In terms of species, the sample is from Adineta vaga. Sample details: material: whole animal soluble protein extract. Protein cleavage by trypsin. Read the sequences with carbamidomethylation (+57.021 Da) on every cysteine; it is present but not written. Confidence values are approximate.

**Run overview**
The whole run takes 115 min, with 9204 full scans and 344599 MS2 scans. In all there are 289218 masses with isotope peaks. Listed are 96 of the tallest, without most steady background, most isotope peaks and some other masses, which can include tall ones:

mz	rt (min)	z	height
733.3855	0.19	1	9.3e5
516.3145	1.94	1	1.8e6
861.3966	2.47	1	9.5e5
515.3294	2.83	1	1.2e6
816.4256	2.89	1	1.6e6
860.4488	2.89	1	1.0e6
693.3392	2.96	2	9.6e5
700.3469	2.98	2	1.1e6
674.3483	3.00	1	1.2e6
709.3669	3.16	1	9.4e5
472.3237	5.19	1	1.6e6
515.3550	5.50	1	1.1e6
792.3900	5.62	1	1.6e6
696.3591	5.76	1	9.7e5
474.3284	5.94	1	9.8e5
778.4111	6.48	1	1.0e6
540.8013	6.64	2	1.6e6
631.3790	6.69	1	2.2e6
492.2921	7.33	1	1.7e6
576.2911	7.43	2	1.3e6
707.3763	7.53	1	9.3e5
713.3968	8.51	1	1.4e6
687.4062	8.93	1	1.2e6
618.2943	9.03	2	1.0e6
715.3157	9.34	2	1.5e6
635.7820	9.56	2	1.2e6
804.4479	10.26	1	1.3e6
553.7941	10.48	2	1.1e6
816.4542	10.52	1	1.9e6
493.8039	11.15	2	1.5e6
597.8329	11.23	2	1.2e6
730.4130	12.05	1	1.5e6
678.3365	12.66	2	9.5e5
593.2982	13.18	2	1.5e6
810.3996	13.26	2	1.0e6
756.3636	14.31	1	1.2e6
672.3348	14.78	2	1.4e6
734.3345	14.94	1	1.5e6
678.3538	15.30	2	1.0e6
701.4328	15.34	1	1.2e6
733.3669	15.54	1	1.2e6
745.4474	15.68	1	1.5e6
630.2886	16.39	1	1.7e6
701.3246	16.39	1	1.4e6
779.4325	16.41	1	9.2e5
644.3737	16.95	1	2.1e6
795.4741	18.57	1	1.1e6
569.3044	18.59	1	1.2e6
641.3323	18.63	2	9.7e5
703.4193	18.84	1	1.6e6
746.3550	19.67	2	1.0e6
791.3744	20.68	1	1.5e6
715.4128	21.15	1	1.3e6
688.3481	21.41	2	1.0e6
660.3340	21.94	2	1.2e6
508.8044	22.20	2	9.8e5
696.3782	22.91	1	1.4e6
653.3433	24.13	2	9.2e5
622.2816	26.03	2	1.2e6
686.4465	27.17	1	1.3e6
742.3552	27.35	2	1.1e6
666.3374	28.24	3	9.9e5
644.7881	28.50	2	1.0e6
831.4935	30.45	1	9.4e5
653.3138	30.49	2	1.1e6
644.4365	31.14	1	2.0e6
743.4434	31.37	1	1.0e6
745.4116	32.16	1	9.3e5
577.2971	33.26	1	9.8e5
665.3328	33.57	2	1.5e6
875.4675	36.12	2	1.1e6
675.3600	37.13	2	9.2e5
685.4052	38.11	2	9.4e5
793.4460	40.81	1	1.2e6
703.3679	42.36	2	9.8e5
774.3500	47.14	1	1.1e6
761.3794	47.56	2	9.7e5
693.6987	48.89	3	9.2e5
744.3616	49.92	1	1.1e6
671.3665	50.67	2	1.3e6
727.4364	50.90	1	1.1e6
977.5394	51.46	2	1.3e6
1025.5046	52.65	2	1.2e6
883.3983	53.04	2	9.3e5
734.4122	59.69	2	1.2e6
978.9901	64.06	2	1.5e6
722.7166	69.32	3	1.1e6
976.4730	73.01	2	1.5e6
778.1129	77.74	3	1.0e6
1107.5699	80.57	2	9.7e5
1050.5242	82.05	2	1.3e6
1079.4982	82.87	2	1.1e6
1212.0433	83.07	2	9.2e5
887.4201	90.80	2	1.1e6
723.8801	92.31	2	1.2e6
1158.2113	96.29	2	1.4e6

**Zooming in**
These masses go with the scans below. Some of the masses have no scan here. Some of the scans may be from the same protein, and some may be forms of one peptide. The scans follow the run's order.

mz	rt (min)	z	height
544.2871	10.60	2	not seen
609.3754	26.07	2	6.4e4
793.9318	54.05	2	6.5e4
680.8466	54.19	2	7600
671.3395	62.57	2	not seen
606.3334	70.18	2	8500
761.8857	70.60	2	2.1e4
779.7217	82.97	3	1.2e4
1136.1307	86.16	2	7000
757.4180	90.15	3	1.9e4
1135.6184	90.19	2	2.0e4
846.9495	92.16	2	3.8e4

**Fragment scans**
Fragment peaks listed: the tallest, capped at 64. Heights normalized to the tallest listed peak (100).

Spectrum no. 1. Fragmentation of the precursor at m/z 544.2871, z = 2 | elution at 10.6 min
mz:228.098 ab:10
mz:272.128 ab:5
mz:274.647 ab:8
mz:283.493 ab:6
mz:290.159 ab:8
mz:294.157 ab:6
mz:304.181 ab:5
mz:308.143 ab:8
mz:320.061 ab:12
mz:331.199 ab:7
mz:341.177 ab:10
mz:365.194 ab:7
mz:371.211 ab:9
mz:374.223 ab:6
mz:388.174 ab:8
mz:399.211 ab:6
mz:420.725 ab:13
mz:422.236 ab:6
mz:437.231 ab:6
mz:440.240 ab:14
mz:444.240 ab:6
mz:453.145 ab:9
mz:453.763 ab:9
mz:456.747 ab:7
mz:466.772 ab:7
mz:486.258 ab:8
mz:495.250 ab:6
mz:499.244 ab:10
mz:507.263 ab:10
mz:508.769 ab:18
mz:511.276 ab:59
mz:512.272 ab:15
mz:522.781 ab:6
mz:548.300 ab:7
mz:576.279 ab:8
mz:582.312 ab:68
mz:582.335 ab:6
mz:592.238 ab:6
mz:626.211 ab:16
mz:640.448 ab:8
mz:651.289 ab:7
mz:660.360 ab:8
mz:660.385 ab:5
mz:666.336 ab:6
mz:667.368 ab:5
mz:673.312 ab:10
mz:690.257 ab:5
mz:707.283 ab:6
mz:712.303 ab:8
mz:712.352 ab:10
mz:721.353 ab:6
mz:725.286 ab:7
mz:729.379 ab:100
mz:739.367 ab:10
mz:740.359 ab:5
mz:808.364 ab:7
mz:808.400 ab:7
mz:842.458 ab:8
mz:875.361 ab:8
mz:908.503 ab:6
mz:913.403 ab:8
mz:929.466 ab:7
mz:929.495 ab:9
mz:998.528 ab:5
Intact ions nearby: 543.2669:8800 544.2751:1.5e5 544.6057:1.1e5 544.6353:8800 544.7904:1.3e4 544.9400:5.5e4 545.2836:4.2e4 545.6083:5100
Identified fragments:
440.240,y(3)
511.276,y(4)
582.312,y(5)
729.379,y(6)
365.194,y(6)++
842.458,y(7)
929.495,y(8)
508.769,y(9)++
712.352,y(6)-NH3
998.528,y(9)-H2O
228.098,b(3)-H2O
Peptide: ASSIFAAHQR (0.99)
Source protein: Roadblock/LAMTOR2 domain-containing protein (VCS650_LOCUS29484, A0A815BIU9, Adineta steineri)

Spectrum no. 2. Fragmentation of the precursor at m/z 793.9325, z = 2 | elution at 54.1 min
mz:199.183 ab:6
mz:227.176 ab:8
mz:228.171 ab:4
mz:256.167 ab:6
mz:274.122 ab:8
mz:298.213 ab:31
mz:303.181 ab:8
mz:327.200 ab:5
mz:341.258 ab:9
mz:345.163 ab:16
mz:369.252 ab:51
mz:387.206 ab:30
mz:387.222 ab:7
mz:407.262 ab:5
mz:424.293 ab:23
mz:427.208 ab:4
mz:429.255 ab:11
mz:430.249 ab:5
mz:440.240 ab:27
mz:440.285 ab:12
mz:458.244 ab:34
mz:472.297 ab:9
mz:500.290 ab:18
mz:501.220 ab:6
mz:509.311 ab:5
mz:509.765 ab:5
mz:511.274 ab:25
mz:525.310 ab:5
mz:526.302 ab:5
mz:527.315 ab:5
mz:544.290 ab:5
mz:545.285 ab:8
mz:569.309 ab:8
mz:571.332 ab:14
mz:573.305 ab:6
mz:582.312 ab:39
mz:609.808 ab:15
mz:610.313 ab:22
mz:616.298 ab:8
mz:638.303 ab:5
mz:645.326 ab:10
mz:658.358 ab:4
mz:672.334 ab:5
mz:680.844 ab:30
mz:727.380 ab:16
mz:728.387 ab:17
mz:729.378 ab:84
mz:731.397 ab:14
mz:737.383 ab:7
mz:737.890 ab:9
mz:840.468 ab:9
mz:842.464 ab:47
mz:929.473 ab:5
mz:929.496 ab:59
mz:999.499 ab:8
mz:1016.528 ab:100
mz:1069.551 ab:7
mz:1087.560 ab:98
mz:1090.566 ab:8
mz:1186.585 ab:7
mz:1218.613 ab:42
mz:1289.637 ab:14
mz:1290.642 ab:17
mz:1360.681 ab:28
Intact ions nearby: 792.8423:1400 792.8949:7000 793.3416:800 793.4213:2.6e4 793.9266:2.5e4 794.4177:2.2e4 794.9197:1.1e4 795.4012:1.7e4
Relative to scan 1, this peptide measures about 499.29 Da heavier. Recurring here: that scan's y(3), y(4), y(5), y(6), y(7) and y(8).
Identified fragments:
303.181,y(2)
440.240,y(3)
511.274,y(4)
582.312,y(5)
729.378,y(6)
842.464,y(7)
929.496,y(8)
1016.528,y(9)
1087.560,y(10)
544.290,y(10)++
1218.613,y(11)
609.808,y(11)++
1289.637,y(12)
645.326,y(12)++
1360.681,y(13)
680.844,y(13)++
737.383,y(14)++
227.176,b(2)
298.213,b(3)
369.252,b(4)
500.290,b(5)
571.332,b(6)
658.358,b(7)
999.499,y(9)-NH3
1069.551,y(10)-H2O
672.334,y(13)-NH3++
728.387,y(14)-H2O++
727.380,b(8)-H2O
840.468,b(9)-H2O
199.183,a(2)
341.258,a(4)
472.297,a(5)
256.167,int(IAA)
274.122,int(AAM)
387.206,int(IAAM)
427.208,int(FAAH)
610.313,y(11)++ iso1
737.890,y(14)++ iso1
1290.642,y(12) iso1
Peptide: IIAAMASSIFAAHQR (0.99)
Source protein: Roadblock/LAMTOR2 domain-containing protein (VCS650_LOCUS29484, A0A815BIU9, Adineta steineri)

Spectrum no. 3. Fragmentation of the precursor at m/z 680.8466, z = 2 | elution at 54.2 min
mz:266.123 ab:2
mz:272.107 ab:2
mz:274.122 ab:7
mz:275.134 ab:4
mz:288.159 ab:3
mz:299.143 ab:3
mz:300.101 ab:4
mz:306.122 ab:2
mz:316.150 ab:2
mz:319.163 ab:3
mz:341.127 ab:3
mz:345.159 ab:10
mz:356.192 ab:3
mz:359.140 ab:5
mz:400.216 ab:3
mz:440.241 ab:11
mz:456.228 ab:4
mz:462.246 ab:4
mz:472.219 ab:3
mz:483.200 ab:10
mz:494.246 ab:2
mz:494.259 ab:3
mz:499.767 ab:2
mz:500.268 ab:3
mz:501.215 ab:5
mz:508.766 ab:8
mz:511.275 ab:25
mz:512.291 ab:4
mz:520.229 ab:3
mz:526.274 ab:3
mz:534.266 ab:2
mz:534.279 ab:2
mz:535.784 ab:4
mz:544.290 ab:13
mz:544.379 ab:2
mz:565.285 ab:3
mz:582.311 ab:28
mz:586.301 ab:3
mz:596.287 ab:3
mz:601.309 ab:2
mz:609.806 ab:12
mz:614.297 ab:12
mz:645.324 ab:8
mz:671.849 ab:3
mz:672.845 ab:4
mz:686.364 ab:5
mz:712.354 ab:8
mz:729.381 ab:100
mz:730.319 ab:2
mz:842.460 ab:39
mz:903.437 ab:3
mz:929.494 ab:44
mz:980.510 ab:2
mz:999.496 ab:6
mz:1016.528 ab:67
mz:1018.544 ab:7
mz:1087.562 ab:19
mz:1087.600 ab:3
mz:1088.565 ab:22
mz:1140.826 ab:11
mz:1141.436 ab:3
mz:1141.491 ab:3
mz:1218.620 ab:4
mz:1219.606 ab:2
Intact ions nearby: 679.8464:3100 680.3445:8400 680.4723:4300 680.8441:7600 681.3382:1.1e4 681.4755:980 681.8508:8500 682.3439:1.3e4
Relative to scan 2, this peptide measures about 226.17 Da lighter. The peaks in common include scan 2's y(7), y(8), y(9), y(10), y(10)++, y(11), y(11)++ and y(12)++. Shifted by that mass: that scan's b(5) to 274.122 (b(3) here), b(6) to 345.159 (b(4) here).
Identified fragments:
440.241,y(3)
511.275,y(4)
582.311,y(5)
729.381,y(6)
842.460,y(7)
929.494,y(8)
1016.528,y(9)
508.766,y(9)++
1087.562,y(10)
544.290,y(10)++
1218.620,y(11)
609.806,y(11)++
645.324,y(12)++
274.122,b(3)
345.159,b(4)
494.246,y(4)-NH3
565.285,y(5)-NH3
712.354,y(6)-NH3
999.496,y(9)-NH3
499.767,y(9)-H2O++
501.215,b(6)-H2O
614.297,b(7)-H2O
903.437,b(10)-H2O
671.849,precursor-H2O++
266.123,int(HQ)
500.268,y(9)-H2O++ iso1
1088.565,y(10) iso1
Peptide: AAMASSIFAAHQR (0.99)
Source protein: Roadblock/LAMTOR2 domain-containing protein (VCS650_LOCUS29484, A0A815BIU9, Adineta steineri)

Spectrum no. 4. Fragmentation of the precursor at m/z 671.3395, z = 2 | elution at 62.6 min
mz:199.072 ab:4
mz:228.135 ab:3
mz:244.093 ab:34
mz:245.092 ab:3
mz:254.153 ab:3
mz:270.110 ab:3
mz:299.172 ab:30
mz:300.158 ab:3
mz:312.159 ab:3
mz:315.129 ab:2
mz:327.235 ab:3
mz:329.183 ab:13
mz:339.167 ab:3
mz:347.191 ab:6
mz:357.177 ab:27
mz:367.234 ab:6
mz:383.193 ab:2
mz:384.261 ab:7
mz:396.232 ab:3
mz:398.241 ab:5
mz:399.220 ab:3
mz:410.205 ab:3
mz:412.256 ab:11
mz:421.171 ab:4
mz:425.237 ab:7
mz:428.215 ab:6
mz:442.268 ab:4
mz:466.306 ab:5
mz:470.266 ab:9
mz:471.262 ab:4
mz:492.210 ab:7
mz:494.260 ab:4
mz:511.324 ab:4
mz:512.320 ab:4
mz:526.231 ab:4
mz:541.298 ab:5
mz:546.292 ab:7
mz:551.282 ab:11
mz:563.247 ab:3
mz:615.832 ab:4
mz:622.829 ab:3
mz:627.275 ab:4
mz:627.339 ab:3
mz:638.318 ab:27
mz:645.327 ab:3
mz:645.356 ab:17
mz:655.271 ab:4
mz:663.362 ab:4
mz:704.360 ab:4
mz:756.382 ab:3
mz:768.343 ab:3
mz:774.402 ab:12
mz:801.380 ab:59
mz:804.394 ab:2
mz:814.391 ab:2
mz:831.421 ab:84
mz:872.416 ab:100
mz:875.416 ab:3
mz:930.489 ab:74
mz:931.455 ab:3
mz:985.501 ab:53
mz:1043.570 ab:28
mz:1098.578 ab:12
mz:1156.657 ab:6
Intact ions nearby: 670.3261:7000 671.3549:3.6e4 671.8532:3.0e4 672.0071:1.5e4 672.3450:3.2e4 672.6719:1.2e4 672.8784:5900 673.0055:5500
Identified fragments:
347.191,y(3)
494.260,y(4)
551.282,y(5)
638.318,y(6)
801.380,y(7)
872.416,y(8)
985.501,y(9)
1098.578,y(10)
244.093,b(3)
357.177,b(4)
470.266,b(5)
541.298,b(6)
704.360,b(7)
329.183,y(3)-H2O
339.167,b(4)-H2O
442.268,a(5)
421.171,int(SGFE)
Peptide: DGALLAYSGFEAK (0.99)
Source protein: Roadblock/LAMTOR2 domain-containing protein (VCS650_LOCUS29484, A0A815BIU9, Adineta steineri)

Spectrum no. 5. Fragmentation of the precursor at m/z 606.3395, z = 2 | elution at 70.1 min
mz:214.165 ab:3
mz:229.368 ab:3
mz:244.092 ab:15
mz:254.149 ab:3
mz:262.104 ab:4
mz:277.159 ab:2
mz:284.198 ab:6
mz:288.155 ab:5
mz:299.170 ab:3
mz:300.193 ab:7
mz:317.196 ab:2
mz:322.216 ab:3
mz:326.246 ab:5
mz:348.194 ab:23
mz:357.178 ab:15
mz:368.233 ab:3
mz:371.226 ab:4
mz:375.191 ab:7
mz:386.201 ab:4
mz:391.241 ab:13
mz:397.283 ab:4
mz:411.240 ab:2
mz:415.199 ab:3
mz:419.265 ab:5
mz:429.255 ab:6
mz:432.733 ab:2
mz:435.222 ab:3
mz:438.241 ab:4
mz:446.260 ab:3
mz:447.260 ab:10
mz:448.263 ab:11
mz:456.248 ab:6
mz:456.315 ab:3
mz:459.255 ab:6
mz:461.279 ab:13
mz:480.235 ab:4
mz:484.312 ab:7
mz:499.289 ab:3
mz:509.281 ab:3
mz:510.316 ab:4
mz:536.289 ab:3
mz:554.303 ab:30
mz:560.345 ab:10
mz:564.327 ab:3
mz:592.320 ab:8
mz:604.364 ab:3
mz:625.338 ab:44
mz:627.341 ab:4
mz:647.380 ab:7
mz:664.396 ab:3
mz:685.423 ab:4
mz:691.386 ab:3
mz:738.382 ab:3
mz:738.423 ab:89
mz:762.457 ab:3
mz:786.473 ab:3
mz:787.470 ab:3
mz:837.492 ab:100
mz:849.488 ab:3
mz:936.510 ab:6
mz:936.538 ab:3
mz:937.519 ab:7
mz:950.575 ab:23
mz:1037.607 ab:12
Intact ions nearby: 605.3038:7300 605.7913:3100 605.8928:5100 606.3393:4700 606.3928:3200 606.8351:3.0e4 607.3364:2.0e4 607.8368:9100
Identified fragments:
391.241,y(3)
554.303,y(4)
625.338,y(5)
738.423,y(6)
837.492,y(7)
950.575,y(8)
1037.607,y(9)
262.104,b(3)
375.191,b(4)
536.289,y(4)-H2O
244.092,b(3)-H2O
357.178,b(4)-H2O
456.248,b(5)-H2O
284.198,int(VLA)
288.155,int(SSI)
300.193,int(SIV)
326.246,int(IVL)
348.194,int(LAY)
397.283,int(IVLA)
447.260,int(VLAY)
461.279,int(LAYL)
Peptide: SSSIVLAYLMK (0.99)
Source protein: protein-tyrosine-phosphatase (EDS130_LOCUS25645, A0A814ZP38, Adineta ricciae)

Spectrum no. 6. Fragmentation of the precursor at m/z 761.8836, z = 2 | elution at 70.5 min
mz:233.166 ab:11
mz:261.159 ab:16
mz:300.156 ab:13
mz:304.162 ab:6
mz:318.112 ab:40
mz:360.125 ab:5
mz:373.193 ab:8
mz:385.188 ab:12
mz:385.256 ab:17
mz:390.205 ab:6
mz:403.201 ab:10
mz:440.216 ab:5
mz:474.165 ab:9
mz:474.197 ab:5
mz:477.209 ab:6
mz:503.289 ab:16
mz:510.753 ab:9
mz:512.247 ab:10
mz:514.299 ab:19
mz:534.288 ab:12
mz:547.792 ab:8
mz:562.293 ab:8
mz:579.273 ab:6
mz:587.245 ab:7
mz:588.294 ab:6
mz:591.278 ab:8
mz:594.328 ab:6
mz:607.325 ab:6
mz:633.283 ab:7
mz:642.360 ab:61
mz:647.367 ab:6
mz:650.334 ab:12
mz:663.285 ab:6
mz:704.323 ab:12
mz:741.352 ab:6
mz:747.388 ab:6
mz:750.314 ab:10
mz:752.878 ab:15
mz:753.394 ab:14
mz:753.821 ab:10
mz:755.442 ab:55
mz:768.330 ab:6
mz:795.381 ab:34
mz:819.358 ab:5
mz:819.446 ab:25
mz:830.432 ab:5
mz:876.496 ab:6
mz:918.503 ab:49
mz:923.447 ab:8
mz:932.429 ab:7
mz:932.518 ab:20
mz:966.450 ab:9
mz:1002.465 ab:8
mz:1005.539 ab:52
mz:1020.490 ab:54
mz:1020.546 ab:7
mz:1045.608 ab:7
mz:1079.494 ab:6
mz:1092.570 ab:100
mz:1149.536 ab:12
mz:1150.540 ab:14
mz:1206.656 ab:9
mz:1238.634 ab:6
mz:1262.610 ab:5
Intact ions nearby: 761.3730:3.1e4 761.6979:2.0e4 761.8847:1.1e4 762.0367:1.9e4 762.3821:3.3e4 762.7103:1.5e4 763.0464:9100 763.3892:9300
Identified fragments:
385.256,y(3)
514.299,y(4)
642.360,y(5)
755.442,y(6)
918.503,y(7)
1005.539,y(8)
1092.570,y(9)
318.112,b(3)
768.330,b(7)
594.328,y(10)-H2O++
587.245,b(6)-H2O
750.314,b(7)-H2O
752.878,precursor-H2O++
300.156,int(DAL)
Peptide: MDALSSYLQEPLR (0.99)
Source protein: Roadblock/LAMTOR2 domain-containing protein (VCS650_LOCUS29484, A0A815BIU9, Adineta steineri)

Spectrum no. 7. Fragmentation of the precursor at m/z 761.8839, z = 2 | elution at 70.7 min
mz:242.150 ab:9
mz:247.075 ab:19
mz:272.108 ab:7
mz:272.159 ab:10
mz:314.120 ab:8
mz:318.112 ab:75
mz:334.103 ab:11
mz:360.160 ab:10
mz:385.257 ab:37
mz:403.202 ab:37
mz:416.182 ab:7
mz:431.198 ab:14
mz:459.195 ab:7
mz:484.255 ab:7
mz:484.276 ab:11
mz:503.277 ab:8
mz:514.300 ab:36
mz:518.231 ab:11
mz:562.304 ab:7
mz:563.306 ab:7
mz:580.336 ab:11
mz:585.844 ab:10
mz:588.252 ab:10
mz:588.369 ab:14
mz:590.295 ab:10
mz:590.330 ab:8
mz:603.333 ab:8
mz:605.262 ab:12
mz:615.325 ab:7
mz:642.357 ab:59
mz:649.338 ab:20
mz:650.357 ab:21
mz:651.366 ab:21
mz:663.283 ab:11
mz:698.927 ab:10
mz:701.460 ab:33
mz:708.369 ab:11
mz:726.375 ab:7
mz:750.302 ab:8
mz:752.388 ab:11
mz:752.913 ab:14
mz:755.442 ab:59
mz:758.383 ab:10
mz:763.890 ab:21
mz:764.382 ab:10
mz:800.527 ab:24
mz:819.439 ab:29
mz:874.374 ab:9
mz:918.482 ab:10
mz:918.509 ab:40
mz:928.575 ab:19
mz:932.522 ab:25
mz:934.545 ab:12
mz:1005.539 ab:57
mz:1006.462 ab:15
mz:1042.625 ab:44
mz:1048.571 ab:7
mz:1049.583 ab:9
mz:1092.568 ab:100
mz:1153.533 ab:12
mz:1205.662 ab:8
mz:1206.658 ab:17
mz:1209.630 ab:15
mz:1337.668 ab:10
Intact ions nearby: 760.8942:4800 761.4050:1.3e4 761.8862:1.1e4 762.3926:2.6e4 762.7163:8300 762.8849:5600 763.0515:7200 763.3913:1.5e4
The same precursor as scan 6 and at about the same time. Shared peaks include scan 6's b(3), y(3), y(4), y(5), y(6), y(7), y(8) and y(9).
Identified fragments:
385.257,y(3)
514.300,y(4)
642.357,y(5)
755.442,y(6)
918.509,y(7)
1005.539,y(8)
503.277,y(8)++
1092.568,y(9)
1205.662,y(10)
603.333,y(10)++
247.075,b(2)
318.112,b(3)
431.198,b(4)
518.231,b(5)
605.262,b(6)
403.202,a(4)
242.150,int(LQ)
272.159,int(ALS)
Peptide: MDALSSYLQEPLR (0.99)
Source protein: Roadblock/LAMTOR2 domain-containing protein (VCS650_LOCUS29484, A0A815BIU9, Adineta steineri)

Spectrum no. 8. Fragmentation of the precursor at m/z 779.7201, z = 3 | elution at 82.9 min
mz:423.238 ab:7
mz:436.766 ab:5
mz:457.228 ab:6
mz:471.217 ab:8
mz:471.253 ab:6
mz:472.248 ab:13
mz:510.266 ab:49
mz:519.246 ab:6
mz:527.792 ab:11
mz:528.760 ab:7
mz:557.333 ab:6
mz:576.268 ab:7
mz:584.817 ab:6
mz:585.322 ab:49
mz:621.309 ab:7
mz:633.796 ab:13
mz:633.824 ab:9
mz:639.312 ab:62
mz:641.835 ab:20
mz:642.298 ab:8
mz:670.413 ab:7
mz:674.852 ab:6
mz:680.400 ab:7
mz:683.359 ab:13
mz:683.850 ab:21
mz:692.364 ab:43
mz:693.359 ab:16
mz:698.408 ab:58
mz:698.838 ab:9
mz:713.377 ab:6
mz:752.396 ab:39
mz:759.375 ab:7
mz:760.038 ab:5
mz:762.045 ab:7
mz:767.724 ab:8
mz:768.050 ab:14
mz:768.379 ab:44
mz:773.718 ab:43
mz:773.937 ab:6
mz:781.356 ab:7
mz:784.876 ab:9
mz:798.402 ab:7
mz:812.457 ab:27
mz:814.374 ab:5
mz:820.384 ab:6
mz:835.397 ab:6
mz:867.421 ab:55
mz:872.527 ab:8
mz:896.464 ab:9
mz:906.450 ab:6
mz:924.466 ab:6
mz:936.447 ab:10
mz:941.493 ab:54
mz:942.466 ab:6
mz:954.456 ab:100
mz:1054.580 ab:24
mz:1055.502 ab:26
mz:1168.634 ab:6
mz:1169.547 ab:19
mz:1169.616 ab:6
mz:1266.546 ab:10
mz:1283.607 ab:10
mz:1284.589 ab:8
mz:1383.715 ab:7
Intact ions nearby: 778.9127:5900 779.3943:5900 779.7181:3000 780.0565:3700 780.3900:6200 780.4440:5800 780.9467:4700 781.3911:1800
Identified fragments:
423.238,y(3)
510.266,y(4)
639.312,y(5)
752.396,y(6)
867.421,y(7)
954.456,y(8)
1055.502,y(9)
1169.547,y(10)
1283.607,y(11)
642.298,y(11)++
698.838,y(12)++
820.384,y(14)++
472.248,b(4)
585.322,b(5)
698.408,b(6)
812.457,b(7)
941.493,b(8)
471.253,b(8)++
1054.580,b(9)
527.792,b(9)++
1168.634,b(10)
584.817,b(10)++
641.835,b(11)++
1383.715,b(12)
692.364,b(12)++
621.309,y(5)-H2O
936.447,y(8)-H2O
519.246,y(9)-H2O++
576.268,y(10)-H2O++
1266.546,y(11)-NH3
680.400,b(6)-H2O
924.466,b(8)-NH3
683.359,b(12)-H2O++
683.850,b(12)-NH3++
784.876,b(14)-NH3++
557.333,a(5)
670.413,a(6)
773.718,precursor-H2O+++
457.228,int(LDDI)
471.217,int(NELN)
Peptide: KLDDIINELNNTSDLESTFR (0.75)

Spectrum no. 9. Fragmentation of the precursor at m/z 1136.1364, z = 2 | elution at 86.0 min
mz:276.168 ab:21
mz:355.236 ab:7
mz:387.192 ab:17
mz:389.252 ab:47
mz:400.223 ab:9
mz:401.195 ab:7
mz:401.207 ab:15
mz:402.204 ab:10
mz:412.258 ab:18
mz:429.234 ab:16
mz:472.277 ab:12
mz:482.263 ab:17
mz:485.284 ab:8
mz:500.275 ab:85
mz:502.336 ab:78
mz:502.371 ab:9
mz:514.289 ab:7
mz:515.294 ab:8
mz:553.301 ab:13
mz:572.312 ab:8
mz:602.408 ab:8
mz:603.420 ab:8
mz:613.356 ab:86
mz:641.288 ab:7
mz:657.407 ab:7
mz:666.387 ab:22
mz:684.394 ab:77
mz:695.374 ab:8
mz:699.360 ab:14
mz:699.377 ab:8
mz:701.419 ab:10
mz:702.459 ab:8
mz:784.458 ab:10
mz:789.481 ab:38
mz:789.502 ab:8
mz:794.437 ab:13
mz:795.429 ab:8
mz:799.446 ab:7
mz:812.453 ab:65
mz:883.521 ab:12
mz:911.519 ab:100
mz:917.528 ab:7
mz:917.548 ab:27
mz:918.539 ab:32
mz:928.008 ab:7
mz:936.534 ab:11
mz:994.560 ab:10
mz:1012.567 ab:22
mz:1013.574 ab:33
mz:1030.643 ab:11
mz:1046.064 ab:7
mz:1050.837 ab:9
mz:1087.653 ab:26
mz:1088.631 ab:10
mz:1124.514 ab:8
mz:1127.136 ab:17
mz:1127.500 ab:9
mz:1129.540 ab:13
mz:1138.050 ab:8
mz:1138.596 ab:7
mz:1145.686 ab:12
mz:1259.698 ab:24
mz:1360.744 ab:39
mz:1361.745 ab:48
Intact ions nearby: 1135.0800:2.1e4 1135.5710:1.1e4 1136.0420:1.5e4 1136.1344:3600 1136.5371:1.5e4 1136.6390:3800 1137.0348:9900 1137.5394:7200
Identified fragments:
276.168,y(2)
389.252,y(3)
502.336,y(4)
702.459,y(6)
789.481,y(7)
917.548,y(8)
1030.643,y(9)
1087.653,y(10)
1259.698,y(12)
1360.744,y(13)
794.437,y(15)++
401.207,b(4)
500.275,b(5)
613.356,b(6)
684.394,b(7)
812.453,b(8)
911.519,b(9)
1012.567,b(10)
482.263,b(5)-H2O
666.387,b(7)-H2O
795.429,b(8)-NH3
994.560,b(10)-H2O
472.277,a(5)
784.458,a(8)
883.521,a(9)
1127.136,precursor-H2O++
400.223,int(AQVT)
412.258,int(VLAQ)
429.234,int(LSEV)
1361.745,y(13) iso1
Peptide: ALSEVLAQVTN(deam)GGIQSTVLLTR (0.85)
Source protein: Roadblock/LAMTOR2 domain-containing protein (VCS650_LOCUS29484, A0A815BIU9, Adineta steineri)

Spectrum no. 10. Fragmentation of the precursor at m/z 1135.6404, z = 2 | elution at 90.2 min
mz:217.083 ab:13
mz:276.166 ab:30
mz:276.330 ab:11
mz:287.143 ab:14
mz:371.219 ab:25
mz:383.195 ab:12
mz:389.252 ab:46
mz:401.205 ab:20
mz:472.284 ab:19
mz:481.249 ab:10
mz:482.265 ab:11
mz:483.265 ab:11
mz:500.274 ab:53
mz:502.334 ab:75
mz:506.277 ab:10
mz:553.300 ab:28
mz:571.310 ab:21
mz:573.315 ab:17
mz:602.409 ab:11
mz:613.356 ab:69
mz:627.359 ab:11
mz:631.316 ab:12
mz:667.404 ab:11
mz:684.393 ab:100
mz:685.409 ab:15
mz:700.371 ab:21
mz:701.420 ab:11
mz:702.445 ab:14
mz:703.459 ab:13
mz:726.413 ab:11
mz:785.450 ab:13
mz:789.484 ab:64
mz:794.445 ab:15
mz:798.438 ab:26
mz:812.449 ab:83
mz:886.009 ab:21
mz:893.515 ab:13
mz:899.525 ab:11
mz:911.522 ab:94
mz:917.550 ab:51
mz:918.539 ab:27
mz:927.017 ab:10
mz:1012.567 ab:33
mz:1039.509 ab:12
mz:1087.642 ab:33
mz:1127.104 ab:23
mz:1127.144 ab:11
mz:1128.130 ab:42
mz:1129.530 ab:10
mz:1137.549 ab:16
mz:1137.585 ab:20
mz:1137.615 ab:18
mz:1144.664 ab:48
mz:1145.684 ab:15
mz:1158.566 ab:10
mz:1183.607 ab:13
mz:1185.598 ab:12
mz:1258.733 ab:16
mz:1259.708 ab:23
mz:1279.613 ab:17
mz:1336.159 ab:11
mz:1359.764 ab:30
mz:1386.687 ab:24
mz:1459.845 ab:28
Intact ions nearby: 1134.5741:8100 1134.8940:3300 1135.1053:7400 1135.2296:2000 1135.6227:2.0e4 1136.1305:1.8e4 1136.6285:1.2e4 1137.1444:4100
Compared with scan 9, the neutral mass is about 0.99 Da lighter. Shared peaks include scan 9's b(10), y(2), y(3), y(4), y(6), y(7), y(8) and y(10). Moved by the same mass: that scan's y(12) to 1258.733, y(13) to 1359.764.
Identified fragments:
276.166,y(2)
389.252,y(3)
502.334,y(4)
702.445,y(6)
789.484,y(7)
917.550,y(8)
1087.642,y(10)
1144.664,y(11)
1258.733,y(12)
1359.764,y(13)
886.009,y(17)++
401.205,b(4)
500.274,b(5)
613.356,b(6)
684.393,b(7)
812.449,b(8)
911.522,b(9)
1012.567,b(10)
899.525,y(8)-H2O
927.017,y(18)-NH3++
383.195,b(4)-H2O
482.265,b(5)-H2O
794.445,b(8)-H2O
893.515,b(9)-H2O
1127.144,precursor-NH3++
217.083,int(SE)
Peptide: ALSEVLAQVTNGGIQSTVLLTR (0.99)
Source protein: Roadblock/LAMTOR2 domain-containing protein (VCS650_LOCUS29484, A0A815BIU9, Adineta steineri)

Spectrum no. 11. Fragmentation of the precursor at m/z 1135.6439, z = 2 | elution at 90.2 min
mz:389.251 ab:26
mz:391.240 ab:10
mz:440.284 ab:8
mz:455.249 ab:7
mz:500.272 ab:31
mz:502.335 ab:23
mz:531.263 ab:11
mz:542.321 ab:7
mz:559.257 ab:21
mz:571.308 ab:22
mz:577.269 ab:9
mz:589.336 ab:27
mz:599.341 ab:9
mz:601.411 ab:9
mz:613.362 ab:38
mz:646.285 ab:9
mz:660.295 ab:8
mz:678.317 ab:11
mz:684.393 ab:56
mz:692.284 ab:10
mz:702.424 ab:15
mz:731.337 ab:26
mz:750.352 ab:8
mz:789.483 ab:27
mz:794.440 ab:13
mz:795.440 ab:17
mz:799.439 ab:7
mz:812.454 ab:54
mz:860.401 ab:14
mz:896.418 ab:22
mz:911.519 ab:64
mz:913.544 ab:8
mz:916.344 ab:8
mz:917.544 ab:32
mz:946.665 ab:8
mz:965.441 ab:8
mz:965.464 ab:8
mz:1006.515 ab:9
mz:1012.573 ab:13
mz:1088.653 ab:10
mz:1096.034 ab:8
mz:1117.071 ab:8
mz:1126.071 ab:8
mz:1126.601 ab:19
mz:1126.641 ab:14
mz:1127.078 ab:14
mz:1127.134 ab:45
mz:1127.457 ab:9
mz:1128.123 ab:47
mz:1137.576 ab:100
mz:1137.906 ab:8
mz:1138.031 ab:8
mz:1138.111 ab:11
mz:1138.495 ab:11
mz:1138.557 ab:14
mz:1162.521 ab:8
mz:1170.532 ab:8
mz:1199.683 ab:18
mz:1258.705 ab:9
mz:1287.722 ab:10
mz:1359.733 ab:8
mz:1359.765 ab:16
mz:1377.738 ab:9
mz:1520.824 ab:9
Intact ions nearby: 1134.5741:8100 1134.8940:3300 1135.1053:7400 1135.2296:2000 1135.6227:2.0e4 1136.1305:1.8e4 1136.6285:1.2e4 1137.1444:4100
Same precursor as scan 10 and at about the same time. Recurring here: scan 10's b(9), b(10), y(3), y(4), y(7), y(8), y(12) and y(13).
Identified fragments:
389.251,y(3)
502.335,y(4)
601.411,y(5)
789.483,y(7)
917.544,y(8)
1258.705,y(12)
1359.765,y(13)
500.272,b(5)
613.362,b(6)
684.393,b(7)
812.454,b(8)
911.519,b(9)
1012.573,b(10)
1126.601,b(11)
794.440,b(8)-H2O
1126.641,precursor-H2O++
1127.134,precursor-NH3++
Peptide: ALSEVLAQVTNGGIQSTVLLTR (0.99)
Source protein: Roadblock/LAMTOR2 domain-containing protein (VCS650_LOCUS29484, A0A815BIU9, Adineta steineri)

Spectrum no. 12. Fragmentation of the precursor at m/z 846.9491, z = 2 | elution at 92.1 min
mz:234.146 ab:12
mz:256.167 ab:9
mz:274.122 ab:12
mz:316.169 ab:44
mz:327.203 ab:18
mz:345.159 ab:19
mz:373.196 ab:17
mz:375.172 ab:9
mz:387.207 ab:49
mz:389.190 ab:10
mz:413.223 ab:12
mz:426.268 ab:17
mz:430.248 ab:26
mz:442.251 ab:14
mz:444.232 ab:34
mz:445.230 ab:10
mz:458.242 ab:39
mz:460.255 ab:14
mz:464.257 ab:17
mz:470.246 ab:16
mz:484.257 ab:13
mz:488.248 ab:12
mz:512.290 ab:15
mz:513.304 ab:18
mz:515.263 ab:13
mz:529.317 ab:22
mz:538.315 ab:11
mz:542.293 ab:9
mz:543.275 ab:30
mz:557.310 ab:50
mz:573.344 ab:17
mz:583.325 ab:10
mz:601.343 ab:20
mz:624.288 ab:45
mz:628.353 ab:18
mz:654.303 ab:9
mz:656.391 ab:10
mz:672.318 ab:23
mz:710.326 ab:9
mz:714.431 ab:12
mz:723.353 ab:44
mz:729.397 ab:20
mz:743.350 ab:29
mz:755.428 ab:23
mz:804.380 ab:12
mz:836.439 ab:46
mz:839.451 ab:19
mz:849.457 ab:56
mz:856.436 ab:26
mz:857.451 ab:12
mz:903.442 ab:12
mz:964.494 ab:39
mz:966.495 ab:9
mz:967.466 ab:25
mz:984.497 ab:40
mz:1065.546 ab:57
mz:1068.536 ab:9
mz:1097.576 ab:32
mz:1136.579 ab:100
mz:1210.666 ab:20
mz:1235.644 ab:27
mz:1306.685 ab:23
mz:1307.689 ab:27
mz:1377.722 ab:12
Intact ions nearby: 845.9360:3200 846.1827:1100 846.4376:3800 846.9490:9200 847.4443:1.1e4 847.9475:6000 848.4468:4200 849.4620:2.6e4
Identified fragments:
234.146,y(2)
464.257,y(4)
624.288,y(5)
723.353,y(6)
836.439,y(7)
964.494,y(8)
1065.546,y(9)
1136.579,y(10)
1235.644,y(11)
1306.685,y(12)
1377.722,y(13)
316.169,b(3)
387.207,b(4)
458.242,b(5)
557.310,b(6)
628.353,b(7)
729.397,b(8)
857.451,b(9)
839.451,b(9)-H2O
430.248,a(5)
529.317,a(6)
256.167,int(AIA)
327.203,int(AIAA)
1307.689,y(12) iso1
Peptide: MAIAAVATQLVCMVSK (0.99)
Source protein: Roadblock/LAMTOR2 domain-containing protein (VCS650_LOCUS29484, A0A815BIU9, Adineta steineri)

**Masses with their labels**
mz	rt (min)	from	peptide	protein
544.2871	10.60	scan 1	ASSIFAAHQR	Roadblock/LAMTOR2 domain-containing protein (A0A815BIU9)
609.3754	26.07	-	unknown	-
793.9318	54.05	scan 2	IIAAMASSIFAAHQR	Roadblock/LAMTOR2 domain-containing protein (A0A815BIU9)
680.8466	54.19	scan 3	AAMASSIFAAHQR	Roadblock/LAMTOR2 domain-containing protein (A0A815BIU9)
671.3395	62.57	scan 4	DGALLAYSGFEAK	Roadblock/LAMTOR2 domain-containing protein (A0A815BIU9)
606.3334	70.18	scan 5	SSSIVLAYLMK	protein-tyrosine-phosphatase (A0A814ZP38)
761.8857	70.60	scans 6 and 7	MDALSSYLQEPLR	Roadblock/LAMTOR2 domain-containing protein (A0A815BIU9)
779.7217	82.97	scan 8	KLDDIINELNNTSDLESTFR (uncertain)	-
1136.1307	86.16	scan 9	ALSEVLAQVTN(deam)GGIQSTVLLTR	Roadblock/LAMTOR2 domain-containing protein (A0A815BIU9)
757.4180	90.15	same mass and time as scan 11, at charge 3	ALSEVLAQVTNGGIQSTVLLTR	Roadblock/LAMTOR2 domain-containing protein (A0A815BIU9)
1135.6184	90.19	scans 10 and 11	ALSEVLAQVTNGGIQSTVLLTR	Roadblock/LAMTOR2 domain-containing protein (A0A815BIU9)
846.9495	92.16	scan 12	MAIAAVATQLVCMVSK	Roadblock/LAMTOR2 domain-containing protein (A0A815BIU9)

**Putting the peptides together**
- Scans 1, 2, 3, 4, 6, 7, 9, 10, 11 and 12: 7 peptides of Roadblock/LAMTOR2 domain-containing protein (VCS650_LOCUS29484, A0A815BIU9, Adineta steineri). These scans cover residues 6-40, 44-58, 140-155 and 167-179 of its 186 residues.